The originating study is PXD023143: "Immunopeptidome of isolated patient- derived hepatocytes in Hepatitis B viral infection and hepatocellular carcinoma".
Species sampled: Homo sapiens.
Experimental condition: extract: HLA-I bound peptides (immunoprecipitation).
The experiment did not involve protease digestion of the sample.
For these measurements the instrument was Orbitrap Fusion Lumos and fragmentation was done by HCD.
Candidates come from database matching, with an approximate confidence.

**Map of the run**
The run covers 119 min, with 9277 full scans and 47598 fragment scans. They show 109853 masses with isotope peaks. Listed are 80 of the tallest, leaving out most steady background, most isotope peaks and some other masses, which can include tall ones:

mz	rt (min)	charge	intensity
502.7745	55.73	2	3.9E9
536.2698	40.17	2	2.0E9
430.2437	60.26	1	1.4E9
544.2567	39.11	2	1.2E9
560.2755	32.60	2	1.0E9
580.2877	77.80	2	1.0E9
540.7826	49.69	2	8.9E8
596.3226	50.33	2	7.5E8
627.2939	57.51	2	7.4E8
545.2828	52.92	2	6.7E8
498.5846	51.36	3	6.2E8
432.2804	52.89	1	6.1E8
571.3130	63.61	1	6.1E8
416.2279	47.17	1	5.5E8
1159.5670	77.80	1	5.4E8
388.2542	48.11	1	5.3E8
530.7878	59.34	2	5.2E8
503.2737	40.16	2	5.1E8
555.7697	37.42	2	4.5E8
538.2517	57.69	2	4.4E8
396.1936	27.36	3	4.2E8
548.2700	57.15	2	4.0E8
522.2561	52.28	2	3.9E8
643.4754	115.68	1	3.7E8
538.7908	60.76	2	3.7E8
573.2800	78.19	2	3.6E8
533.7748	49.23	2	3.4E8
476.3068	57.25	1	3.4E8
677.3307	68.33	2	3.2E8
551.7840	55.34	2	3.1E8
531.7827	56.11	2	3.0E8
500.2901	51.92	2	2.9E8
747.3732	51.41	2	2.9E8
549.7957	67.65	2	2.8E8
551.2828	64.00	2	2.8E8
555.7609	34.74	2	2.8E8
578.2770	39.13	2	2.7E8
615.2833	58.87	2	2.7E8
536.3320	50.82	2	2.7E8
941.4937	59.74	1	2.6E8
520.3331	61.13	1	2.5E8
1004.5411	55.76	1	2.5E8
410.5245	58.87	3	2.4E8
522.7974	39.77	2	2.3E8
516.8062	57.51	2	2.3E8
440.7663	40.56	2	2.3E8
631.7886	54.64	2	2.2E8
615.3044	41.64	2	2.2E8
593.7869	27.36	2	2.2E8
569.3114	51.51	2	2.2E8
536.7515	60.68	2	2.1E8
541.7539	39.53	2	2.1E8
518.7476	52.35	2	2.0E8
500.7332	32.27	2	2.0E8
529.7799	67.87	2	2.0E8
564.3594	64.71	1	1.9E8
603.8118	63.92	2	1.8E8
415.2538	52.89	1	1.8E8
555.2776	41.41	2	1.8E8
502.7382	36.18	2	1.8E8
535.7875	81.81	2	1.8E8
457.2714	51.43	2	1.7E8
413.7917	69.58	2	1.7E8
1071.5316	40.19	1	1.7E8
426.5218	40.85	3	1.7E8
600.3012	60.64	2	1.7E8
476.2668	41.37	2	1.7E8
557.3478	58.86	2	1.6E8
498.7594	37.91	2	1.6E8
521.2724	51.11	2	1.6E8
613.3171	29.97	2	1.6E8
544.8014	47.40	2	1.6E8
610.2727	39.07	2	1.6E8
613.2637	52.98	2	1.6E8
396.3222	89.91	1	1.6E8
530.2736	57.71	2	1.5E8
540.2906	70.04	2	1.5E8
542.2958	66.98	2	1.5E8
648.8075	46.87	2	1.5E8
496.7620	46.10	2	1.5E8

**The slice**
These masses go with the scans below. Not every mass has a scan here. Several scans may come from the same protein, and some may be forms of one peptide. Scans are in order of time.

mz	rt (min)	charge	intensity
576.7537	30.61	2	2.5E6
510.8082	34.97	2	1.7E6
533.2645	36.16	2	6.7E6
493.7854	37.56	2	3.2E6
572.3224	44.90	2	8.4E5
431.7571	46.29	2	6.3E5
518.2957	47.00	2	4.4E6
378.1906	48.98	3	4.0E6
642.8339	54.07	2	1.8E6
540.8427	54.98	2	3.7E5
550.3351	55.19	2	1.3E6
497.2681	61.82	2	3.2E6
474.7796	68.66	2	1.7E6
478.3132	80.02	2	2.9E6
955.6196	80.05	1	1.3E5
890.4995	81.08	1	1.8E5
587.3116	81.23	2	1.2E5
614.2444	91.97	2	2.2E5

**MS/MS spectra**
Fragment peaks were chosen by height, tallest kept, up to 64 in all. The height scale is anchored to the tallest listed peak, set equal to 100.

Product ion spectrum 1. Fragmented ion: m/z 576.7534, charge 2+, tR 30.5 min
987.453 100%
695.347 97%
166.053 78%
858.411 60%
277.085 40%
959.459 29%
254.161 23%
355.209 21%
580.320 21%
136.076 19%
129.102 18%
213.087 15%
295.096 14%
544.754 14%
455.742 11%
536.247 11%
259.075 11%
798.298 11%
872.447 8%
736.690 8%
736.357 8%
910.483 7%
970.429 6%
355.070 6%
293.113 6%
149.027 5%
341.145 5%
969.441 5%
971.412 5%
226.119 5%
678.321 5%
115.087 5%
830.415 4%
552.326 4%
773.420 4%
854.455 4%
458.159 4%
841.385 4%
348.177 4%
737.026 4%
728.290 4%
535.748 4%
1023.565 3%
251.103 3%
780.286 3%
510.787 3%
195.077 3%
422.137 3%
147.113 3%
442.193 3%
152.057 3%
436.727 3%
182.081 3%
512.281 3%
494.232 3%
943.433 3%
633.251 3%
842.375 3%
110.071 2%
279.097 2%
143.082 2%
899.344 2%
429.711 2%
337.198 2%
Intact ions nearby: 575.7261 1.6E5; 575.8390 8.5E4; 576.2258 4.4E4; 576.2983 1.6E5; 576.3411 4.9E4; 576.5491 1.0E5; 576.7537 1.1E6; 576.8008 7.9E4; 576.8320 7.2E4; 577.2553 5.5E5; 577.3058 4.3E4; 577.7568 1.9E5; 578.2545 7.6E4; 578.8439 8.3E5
Interpreted peaks:
987.45  b8+
695.35  b6+
166.05  y1+
858.41  b7+
277.09  y2-H2O+
959.46  a8+
254.16  b2+
355.21  b3+
580.32  b5+
136.08  immonium Y
295.10  y2+
544.75  precursor-CH4SO++
798.30  y6+
970.43  b8-NH3+
293.11  internal YE
341.15  internal PQD
969.44  b8-H2O+
226.12  internal PQ
678.32  b6-NH3+
830.42  a7+
552.33  a5+
458.16  y3+
841.39  b7-NH3+
348.18  b6++
251.10  internal DY-CO
780.29  y6-H2O+
442.19  internal TPQD
494.23  b8++
633.25  internal PQDYE
279.10  internal DY
899.34  y7+
429.71  b7++
337.20  b3-H2O+
Match: RPTPQDYEM(+15.99) [0.99]

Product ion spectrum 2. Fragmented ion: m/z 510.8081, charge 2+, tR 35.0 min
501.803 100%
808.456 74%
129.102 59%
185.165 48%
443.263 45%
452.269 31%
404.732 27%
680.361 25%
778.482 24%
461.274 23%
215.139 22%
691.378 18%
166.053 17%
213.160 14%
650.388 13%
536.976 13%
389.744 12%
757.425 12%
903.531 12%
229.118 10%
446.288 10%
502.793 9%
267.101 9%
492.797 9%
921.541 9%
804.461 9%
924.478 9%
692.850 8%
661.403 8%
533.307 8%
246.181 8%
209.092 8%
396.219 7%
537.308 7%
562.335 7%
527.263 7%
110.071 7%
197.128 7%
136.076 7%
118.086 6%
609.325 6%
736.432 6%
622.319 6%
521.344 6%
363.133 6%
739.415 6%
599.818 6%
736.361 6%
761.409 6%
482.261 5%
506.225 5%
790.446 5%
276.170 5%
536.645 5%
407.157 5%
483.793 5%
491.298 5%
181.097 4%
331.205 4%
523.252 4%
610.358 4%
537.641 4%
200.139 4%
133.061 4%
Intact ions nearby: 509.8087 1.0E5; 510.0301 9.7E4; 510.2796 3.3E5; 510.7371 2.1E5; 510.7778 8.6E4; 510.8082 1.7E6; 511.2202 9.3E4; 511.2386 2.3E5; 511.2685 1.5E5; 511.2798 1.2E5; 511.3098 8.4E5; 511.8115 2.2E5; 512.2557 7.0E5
Interpreted peaks:
501.80  precursor-H2O++
808.46  y7+
185.17  a2+
443.26  b8-H2O++
452.27  b8++
404.73  y7++
680.36  y6+
461.27  y8++
213.16  b2+
903.53  b8+
229.12  y2-H2O+
921.54  y8+
396.22  y7-NH3++
136.08  immonium Y
118.09  y1+
609.33  y5+
790.45  y7-H2O+
491.30  internal KAKY
200.14  internal KA
Match: VIKAKYAEV [0.99]

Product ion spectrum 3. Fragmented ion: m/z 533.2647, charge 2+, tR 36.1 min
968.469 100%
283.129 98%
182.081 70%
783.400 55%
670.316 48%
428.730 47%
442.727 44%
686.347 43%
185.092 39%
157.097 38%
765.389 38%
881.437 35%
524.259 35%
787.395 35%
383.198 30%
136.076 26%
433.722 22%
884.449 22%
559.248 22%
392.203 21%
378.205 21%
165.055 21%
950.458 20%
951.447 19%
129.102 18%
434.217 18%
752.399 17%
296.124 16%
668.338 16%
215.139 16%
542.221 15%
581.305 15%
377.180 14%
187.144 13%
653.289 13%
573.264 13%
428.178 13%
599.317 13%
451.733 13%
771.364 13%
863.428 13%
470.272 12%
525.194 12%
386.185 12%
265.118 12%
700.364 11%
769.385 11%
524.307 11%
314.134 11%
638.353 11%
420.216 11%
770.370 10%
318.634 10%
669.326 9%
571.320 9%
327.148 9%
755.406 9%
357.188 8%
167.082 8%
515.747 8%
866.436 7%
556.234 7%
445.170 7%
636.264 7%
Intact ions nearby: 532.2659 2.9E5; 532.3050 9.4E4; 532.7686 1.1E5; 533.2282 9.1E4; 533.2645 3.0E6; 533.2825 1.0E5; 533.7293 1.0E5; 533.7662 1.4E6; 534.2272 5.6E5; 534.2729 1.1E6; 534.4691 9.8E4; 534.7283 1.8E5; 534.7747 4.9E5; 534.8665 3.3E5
Interpreted peaks:
968.47  y8+
283.13  y2+
182.08  y1+
783.40  b7+
670.32  b6+
442.73  b8++
185.09  b2+
157.10  a2+
765.39  b7-H2O+
881.44  y7+
524.26  precursor-H2O++
383.20  b7-H2O++
136.08  immonium Y
433.72  b8-H2O++
884.45  b8+
392.20  b7++
378.21  y3-H2O+
950.46  y8-H2O+
951.45  y8-NH3+
434.22  b8-NH3++
752.40  y6+
296.12  b3-H2O+
215.14  internal LT
542.22  b5+
187.14  internal LT-CO
653.29  b6-NH3+
428.18  b4+
863.43  y7-H2O+
470.27  internal NNKL
525.19  b5-NH3+
265.12  y2-H2O+
524.31  y4+
314.13  b3+
638.35  y5+
327.15  b6-NH3++
755.41  a7+
357.19  internal NNK
167.08  b2-H2O+
866.44  b8-H2O+
445.17  internal SENN
Match: PSENNKLTY [0.99]

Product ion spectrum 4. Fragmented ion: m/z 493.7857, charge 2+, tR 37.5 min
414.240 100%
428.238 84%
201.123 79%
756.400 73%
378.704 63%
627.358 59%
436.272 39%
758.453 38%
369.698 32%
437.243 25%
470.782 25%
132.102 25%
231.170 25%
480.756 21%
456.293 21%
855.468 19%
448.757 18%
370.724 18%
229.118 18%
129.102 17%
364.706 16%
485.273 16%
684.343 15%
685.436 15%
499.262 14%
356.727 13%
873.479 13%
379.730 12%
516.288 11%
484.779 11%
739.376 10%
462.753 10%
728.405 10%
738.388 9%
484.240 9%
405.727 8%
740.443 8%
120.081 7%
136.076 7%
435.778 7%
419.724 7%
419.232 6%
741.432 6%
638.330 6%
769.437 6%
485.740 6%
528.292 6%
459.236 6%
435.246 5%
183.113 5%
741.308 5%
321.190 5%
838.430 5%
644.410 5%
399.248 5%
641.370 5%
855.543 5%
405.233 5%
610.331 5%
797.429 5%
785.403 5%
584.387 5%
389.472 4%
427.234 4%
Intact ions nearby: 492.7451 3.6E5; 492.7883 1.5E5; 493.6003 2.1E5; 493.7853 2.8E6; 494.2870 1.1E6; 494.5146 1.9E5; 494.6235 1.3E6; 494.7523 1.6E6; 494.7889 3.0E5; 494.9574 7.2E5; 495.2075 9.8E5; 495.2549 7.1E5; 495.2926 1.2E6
Interpreted peaks:
428.24  b7++
201.12  a2+
756.40  b6+
378.70  b6++
627.36  b5+
436.27  y7++
758.45  y6+
369.70  b6-H2O++
132.10  y1+
231.17  y2+
855.47  b7+
370.72  y6-H2O++
229.12  b2+
485.27  precursor-NH3++
499.26  b4+
379.73  y6++
484.78  precursor-H2O++
739.38  b6-NH3+
728.41  a6+
738.39  b6-H2O+
740.44  y6-H2O+
419.72  b7-NH3++
419.23  b7-H2O++
741.43  y6-NH3+
528.29  internal NRKE
644.41  y5+
399.25  internal NRK
610.33  b5-NH3+
Match: DLNRKEVL [0.99]

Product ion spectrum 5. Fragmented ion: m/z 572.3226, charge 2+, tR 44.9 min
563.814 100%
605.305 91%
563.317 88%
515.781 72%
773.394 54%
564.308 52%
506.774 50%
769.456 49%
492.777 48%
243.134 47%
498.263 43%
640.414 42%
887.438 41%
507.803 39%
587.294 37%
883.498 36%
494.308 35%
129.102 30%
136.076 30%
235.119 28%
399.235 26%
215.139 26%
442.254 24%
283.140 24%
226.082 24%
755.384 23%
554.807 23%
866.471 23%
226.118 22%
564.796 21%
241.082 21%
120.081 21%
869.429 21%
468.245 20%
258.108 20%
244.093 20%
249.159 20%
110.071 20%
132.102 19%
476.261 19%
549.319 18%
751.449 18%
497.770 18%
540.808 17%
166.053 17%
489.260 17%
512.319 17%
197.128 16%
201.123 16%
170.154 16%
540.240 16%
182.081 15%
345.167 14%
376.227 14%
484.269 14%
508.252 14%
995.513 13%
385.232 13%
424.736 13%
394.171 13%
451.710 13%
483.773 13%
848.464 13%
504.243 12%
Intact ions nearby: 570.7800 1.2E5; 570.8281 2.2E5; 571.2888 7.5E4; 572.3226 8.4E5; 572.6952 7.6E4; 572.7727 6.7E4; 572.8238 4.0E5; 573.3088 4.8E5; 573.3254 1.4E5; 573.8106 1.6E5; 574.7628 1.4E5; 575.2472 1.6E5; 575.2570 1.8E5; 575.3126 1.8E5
Interpreted peaks:
563.81  precursor-NH3++
563.32  precursor-H2O++
506.77  b8++
769.46  b6+
243.13  b2+
498.26  b8-NH3++
640.41  b5+
507.80  y8++
883.50  b7+
494.31  b4-H2O+
399.24  b3+
215.14  a2+
442.25  b7++
226.08  internal EN-H2O
866.47  b7-NH3+
244.09  internal EN
132.10  y1+
751.45  b6-H2O+
497.77  b8-H2O++
512.32  b4+
376.23  b6-H2O++
995.51  b8-NH3+
385.23  b6++
Match: ELRIKENEL [0.99]

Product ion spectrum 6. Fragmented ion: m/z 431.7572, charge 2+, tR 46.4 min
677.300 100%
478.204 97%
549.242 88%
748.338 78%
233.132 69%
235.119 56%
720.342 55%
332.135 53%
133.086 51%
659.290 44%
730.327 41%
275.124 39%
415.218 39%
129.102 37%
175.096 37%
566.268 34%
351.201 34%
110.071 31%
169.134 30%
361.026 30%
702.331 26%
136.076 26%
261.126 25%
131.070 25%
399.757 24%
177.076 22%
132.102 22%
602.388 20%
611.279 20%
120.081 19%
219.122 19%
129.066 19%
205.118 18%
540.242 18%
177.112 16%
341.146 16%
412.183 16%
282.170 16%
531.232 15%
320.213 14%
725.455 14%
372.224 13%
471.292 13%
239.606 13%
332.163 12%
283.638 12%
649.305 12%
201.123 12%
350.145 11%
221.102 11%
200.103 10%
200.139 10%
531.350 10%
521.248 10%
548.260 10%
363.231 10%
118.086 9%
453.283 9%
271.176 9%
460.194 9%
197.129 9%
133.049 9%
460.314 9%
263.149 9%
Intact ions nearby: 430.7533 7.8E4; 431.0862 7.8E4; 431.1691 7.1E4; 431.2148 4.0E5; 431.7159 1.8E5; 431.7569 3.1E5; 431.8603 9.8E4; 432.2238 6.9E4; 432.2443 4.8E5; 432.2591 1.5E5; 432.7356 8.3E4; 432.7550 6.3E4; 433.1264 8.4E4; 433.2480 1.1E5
Interpreted peaks:
233.13  a2+
261.13  b2+
399.76  precursor-CH4SO++
132.10  y1+
602.39  y6+
332.16  b3+
531.35  y5+
197.13  b2-CH4SO+
460.31  y4+
Match: M(+15.99)LAAKTVL [0.90]

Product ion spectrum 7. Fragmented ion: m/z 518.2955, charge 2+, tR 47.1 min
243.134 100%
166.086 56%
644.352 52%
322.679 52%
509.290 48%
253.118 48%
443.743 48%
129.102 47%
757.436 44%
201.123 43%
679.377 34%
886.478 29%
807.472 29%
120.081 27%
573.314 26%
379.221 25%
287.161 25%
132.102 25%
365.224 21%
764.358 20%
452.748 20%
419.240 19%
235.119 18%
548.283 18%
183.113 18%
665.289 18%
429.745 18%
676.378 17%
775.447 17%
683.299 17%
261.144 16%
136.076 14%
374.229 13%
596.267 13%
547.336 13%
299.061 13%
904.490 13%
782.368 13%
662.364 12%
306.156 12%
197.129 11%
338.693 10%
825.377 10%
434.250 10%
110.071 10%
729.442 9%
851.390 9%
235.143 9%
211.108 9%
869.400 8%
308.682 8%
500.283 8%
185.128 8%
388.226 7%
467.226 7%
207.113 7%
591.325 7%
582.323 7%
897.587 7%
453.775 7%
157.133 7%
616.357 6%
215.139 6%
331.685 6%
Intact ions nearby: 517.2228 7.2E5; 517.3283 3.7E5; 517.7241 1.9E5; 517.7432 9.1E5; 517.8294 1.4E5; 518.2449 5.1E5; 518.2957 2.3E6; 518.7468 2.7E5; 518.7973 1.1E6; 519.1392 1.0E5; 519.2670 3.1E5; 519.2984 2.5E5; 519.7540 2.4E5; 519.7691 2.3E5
Interpreted peaks:
243.13  y2-H2O+
644.35  b6-H2O+
322.68  b6-H2O++
509.29  precursor-H2O++
443.74  b8-H2O++
757.44  b7-H2O+
201.12  a2+
679.38  y6+
886.48  b8-H2O+
807.47  y7+
573.31  b5-H2O+
379.22  b7-H2O++
287.16  b5-H2O++
132.10  y1+
452.75  b8++
419.24  internal PHAL
235.12  internal PH
548.28  internal PHALE
775.45  b7+
261.14  y2+
374.23  y3+
904.49  b8+
662.36  b6+
306.16  internal PHA
434.25  internal KPHA
110.07  immonium H
211.11  b2-H2O+
185.13  internal AL
388.23  b7++
591.33  b5+
582.32  y5+
453.78  y8++
157.13  internal AL-CO
331.69  b6++
Match: EVKPHALEL [0.99]

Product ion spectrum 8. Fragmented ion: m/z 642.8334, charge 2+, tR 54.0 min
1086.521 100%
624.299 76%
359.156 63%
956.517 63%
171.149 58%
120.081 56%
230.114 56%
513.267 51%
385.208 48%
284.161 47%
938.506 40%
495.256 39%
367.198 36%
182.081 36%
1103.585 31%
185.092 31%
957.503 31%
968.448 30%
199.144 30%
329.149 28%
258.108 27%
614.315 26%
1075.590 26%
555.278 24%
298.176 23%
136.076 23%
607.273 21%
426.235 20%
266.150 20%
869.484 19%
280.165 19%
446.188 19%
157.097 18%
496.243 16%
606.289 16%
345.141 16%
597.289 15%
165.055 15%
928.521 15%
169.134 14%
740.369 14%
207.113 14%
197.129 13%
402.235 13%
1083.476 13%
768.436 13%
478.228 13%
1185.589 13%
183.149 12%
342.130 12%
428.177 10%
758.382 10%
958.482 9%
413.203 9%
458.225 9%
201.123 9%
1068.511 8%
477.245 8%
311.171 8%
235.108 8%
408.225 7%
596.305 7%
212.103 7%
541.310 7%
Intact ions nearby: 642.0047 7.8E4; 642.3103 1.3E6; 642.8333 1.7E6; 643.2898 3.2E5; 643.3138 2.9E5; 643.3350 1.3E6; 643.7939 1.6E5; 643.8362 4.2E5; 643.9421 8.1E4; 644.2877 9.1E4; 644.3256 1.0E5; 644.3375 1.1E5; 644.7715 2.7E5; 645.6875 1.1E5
Interpreted peaks:
1086.52  y10+
956.52  b10+
171.15  a2+
120.08  immonium F
230.11  internal GAT
385.21  b4+
938.51  b10-H2O+
367.20  b4-H2O+
182.08  y1+
1103.59  b11+
199.14  b2+
329.15  y2+
1075.59  a11+
136.08  immonium Y
869.48  b9+
928.52  a10+
768.44  b8+
1185.59  y11+
1068.51  y10-H2O+
212.10  internal GAT-H2O
541.31  b5+
Match: VVEGRVGATSFY [0.99]

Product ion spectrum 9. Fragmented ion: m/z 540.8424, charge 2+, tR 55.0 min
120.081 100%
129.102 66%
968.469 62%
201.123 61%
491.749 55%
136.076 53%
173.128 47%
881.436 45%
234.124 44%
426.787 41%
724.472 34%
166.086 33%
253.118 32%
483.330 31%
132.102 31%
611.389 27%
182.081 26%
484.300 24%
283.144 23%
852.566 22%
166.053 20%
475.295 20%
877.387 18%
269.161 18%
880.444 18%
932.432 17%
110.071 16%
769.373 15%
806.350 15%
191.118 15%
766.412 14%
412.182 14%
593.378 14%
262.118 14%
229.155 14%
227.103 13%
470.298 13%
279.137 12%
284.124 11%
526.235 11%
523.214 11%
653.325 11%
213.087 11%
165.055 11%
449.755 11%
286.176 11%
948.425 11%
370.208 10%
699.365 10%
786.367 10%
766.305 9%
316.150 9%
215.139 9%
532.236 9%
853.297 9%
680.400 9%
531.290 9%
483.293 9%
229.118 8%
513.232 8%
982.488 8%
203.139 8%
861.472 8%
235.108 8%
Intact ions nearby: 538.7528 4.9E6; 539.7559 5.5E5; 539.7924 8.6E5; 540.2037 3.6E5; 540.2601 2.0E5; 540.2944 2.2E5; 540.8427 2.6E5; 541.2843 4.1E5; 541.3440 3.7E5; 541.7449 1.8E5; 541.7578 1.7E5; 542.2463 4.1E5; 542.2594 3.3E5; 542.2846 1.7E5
Interpreted peaks:
201.12  a2+
426.79  y7++
724.47  y6+
483.33  y8++
132.10  y1+
611.39  y5+
852.57  y7+
475.30  b8++
269.16  y2+
110.07  immonium H
593.38  y5-H2O+
470.30  b4+
370.21  y3+
483.29  y4+
229.12  b2+
Match: DIKLKLTHL [0.99]

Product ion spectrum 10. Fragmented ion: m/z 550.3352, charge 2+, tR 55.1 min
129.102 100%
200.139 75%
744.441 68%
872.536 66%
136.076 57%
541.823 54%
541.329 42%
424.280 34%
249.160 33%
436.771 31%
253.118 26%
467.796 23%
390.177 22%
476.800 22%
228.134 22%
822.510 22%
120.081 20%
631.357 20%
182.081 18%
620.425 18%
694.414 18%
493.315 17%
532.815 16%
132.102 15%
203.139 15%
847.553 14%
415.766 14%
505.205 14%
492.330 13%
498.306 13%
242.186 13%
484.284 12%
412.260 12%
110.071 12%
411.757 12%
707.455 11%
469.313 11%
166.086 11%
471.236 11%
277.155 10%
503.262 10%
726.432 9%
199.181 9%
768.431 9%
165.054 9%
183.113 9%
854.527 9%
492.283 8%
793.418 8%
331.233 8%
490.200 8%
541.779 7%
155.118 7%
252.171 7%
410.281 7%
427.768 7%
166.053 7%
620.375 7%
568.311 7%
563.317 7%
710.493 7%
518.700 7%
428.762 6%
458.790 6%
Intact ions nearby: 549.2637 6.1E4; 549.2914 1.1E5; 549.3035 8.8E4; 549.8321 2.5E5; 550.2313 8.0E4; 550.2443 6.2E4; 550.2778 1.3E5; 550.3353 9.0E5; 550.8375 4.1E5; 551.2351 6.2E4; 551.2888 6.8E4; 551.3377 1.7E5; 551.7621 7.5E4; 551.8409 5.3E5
Interpreted peaks:
200.14  a2+
744.44  y6+
872.54  y7+
541.82  precursor-NH3++
541.33  precursor-H2O++
424.28  b7++
436.77  y7++
253.12  y2+
467.80  b8++
390.18  y3+
228.13  b2+
120.08  immonium F
631.36  y5+
493.32  y8++
847.55  b7+
415.77  b7-NH3++
492.33  internal LKLH
242.19  internal LK
110.07  immonium H
469.31  b4+
166.09  y1+
503.26  y4+
726.43  y6-H2O+
854.53  y7-H2O+
427.77  y7-H2O++
710.49  b6+
458.79  b8-H2O++
Match: NLKLKLHSF [0.99]

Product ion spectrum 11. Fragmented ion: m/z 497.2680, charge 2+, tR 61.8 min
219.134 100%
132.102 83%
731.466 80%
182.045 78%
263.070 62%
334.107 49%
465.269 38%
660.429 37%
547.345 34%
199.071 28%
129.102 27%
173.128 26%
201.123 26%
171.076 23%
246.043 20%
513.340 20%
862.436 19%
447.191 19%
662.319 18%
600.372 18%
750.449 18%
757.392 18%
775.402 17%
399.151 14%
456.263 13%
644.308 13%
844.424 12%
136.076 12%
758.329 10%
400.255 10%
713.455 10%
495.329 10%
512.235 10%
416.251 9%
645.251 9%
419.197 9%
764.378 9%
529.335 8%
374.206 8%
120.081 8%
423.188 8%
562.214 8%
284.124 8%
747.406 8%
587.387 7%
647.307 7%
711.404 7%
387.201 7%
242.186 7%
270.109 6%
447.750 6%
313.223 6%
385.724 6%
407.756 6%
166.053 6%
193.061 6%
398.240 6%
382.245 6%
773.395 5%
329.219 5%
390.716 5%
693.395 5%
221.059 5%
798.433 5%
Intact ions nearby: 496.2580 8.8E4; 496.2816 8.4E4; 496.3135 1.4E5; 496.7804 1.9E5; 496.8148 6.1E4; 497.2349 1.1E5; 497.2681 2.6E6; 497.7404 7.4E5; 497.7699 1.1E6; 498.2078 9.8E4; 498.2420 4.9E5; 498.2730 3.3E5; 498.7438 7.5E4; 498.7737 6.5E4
Interpreted peaks:
219.13  y2+
132.10  y1+
731.47  y7+
263.07  b2+
334.11  b3+
465.27  precursor-CH4SO++
660.43  y6+
547.35  y5+
199.07  b2-CH4SO+
201.12  y2-H2O+
862.44  b8+
447.19  b4+
662.32  b6+
757.39  b7-H2O+
775.40  b7+
644.31  b6-H2O+
844.42  b8-H2O+
400.26  internal ALKS
713.46  y7-H2O+
416.25  internal KSLS
419.20  a4+
529.34  y5-H2O+
747.41  a7+
711.40  b7-CH4SO+
242.19  internal LK
270.11  b3-CH4SO+
313.22  internal ALK
329.22  internal LKS
798.43  b8-CH4SO+
Match: DM(+15.99)ALKSLSL [0.99]

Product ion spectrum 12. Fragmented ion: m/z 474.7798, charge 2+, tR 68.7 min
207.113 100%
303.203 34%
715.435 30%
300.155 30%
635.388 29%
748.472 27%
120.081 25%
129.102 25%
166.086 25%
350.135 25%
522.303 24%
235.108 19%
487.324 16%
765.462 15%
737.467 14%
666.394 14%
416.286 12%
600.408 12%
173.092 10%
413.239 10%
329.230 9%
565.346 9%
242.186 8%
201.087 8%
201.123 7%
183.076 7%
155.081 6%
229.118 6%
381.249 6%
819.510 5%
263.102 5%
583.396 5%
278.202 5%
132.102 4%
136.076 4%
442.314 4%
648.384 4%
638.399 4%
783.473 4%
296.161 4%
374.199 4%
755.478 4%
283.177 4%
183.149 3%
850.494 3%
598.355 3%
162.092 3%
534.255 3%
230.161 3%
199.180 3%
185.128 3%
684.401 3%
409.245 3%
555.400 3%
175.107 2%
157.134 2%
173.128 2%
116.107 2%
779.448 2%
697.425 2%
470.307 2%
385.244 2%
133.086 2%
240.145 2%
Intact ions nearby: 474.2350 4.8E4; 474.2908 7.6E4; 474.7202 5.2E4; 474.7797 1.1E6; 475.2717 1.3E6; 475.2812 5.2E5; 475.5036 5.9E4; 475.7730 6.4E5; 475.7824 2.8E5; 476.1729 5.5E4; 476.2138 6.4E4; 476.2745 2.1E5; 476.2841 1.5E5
Interpreted peaks:
635.39  y5+
748.47  y6+
120.08  immonium F
166.09  y1+
522.30  y4+
765.46  b7-H2O+
666.39  b6-H2O+
173.09  a2+
565.35  b5-H2O+
201.09  b2+
183.08  b2-H2O+
819.51  y7+
783.47  b7+
296.16  b3-H2O+
755.48  a7+
283.18  b5-H2O++
684.40  b6+
409.25  b4-H2O+
470.31  internal IRTV
Match: EALIRTVF [0.99]
Further peaks fit a co-eluting peptide: SFDLAIKGV/2 at m/z 475.27, with y2+ 175.11, b2+ 235.11, y3+ 303.20, b3+ 350.14, y4+ 416.29, y5+ 487.32, b5+ 534.26, y6+ 600.41, y7+ 715.44

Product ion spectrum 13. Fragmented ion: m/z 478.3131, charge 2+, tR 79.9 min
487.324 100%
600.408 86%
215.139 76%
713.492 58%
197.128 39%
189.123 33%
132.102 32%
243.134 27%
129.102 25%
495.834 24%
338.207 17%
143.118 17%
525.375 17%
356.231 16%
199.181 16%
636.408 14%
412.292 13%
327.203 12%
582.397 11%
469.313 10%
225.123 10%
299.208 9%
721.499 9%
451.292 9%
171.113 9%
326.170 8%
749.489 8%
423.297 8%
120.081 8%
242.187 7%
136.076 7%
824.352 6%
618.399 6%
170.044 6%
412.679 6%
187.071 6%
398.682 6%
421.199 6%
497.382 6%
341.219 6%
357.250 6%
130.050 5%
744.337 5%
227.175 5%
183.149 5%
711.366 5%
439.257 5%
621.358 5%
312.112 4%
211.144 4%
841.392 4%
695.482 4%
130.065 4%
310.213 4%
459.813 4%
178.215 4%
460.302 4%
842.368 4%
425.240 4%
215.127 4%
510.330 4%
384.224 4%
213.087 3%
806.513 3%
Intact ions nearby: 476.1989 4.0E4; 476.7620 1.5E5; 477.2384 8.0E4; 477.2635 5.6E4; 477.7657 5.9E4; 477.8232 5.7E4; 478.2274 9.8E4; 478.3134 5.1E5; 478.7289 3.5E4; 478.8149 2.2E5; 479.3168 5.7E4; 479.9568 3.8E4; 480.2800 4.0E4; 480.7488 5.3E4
Interpreted peaks:
487.32  y5+
600.41  y6+
215.14  a2+
713.49  y7+
189.12  y2+
132.10  y1+
243.13  b2+
338.21  b3-H2O+
356.23  internal KGLG
199.18  internal LL-CO
636.41  b6-H2O+
412.29  internal LIKG
469.31  precursor-H2O++
225.12  b2-H2O+
299.21  internal IKG
451.29  b4-H2O+
171.11  y2-H2O+
749.49  b7-H2O+
242.19  internal IK
341.22  y4-H2O+
357.25  y7++
227.18  internal LL
806.51  b8-H2O+
Match: ELLIKGLGL [0.99]

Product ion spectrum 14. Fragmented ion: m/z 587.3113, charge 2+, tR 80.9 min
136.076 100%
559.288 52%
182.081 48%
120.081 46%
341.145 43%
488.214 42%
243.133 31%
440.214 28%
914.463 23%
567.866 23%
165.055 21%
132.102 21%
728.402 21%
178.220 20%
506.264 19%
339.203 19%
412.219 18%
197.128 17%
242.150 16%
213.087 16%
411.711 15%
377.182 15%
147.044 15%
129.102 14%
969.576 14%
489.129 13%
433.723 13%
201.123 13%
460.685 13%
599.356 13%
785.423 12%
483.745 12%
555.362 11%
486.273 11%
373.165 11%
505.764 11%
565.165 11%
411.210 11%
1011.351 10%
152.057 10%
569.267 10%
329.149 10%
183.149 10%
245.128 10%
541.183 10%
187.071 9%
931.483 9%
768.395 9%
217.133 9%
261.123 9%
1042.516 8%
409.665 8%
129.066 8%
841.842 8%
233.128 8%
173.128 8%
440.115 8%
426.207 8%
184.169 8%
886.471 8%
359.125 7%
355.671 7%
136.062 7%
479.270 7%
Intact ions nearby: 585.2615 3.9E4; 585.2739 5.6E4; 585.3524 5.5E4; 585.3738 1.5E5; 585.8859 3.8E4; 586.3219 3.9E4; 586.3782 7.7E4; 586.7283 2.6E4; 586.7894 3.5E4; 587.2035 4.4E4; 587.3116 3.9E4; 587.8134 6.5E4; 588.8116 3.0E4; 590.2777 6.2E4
Interpreted peaks:
120.08  immonium F
243.13  y2-NH3+
914.46  b8+
132.10  y1+
728.40  b6+
242.15  y2-H2O+
599.36  b5+
785.42  b7+
486.27  b4+
245.13  b2+
768.40  b7-NH3+
217.13  a2+
1042.52  b9+
886.47  a8+
Match: FPIQLEGEQL [0.99]

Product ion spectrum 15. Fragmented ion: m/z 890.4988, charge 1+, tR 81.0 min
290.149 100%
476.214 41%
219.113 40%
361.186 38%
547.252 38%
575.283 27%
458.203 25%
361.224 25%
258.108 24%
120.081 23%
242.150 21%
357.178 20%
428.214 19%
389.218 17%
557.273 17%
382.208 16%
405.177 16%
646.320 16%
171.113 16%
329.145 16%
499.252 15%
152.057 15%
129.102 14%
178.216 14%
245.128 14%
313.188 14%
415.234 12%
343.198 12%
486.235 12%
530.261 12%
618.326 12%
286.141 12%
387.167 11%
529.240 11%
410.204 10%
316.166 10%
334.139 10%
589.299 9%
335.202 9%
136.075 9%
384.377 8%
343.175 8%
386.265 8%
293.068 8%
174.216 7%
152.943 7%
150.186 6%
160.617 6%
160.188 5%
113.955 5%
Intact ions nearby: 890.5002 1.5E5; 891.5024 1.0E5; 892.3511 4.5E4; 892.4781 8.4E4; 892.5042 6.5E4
Interpreted peaks:
290.15  b3+
219.11  b2+
575.28  b6+
361.22  a4+
258.11  internal ADA
120.08  immonium F
242.15  internal AAV
357.18  internal AVAD
389.22  b4+
557.27  b6-H2O+
646.32  b7+
313.19  internal AAVA
618.33  a7+
286.14  internal VAD
Match: FAAVADAIL [0.85]

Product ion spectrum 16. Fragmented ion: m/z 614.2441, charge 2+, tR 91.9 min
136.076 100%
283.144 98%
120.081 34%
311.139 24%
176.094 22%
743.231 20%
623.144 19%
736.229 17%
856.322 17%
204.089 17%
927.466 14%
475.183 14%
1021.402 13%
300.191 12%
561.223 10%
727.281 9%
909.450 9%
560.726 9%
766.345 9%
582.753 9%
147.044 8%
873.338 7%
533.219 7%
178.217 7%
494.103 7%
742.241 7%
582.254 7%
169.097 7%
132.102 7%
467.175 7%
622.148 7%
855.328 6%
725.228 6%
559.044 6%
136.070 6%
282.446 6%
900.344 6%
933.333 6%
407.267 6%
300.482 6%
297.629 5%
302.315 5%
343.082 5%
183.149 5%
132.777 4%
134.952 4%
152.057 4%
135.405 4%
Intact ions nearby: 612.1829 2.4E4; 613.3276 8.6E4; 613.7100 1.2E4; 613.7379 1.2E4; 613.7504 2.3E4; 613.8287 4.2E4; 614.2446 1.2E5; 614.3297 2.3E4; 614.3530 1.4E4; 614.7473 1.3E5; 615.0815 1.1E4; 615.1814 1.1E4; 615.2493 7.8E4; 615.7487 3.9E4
Interpreted peaks: none
Match: none found

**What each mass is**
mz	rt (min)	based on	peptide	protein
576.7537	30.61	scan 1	RPTPQDYEM(+15.99)	CHD8
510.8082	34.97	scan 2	VIKAKYAEV	SMC2
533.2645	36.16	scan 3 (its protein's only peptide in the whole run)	PSENNKLTY	VAMP7 (rests on one peptide)
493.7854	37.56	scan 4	DLNRKEVL	MOV10
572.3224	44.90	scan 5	ELRIKENEL	SMC2
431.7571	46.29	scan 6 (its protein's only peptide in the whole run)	M(+15.99)LAAKTVL	NOP58 (rests on one peptide)
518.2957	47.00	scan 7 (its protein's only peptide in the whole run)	EVKPHALEL	RPL7L1 (rests on one peptide)
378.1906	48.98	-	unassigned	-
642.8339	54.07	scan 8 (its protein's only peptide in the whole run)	VVEGRVGATSFY	C1S (rests on one peptide)
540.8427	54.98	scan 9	DIKLKLTHL	RB1CC1
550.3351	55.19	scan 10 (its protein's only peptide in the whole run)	NLKLKLHSF	RBBP4 (rests on one peptide)
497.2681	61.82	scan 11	DM(+15.99)ALKSLSL	URB2
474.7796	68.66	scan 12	EALIRTVF	URB2
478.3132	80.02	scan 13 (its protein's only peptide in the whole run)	ELLIKGLGL	AMACR (rests on one peptide)
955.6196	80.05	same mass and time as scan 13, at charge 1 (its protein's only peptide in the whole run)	ELLIKGLGL	AMACR (rests on one peptide)
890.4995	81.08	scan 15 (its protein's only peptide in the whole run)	FAAVADAIL	PLD2 (rests on one peptide)
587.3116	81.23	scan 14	FPIQLEGEQL	URB2
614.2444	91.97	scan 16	unassigned	-

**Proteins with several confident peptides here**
- Scans 2 and 5: 2 peptides of Structural maintenance of chromosomes protein 2 (SMC2, O95347). These scans cover residues 687-695 and 888-896 of its 1197 residues.
- Scans 11, 12 and 14: 3 peptides of Unhealthy ribosome biogenesis protein 2 homolog (URB2, Q14146). These scans cover residues 450-457, 534-542 and 882-891 of its 1524 residues.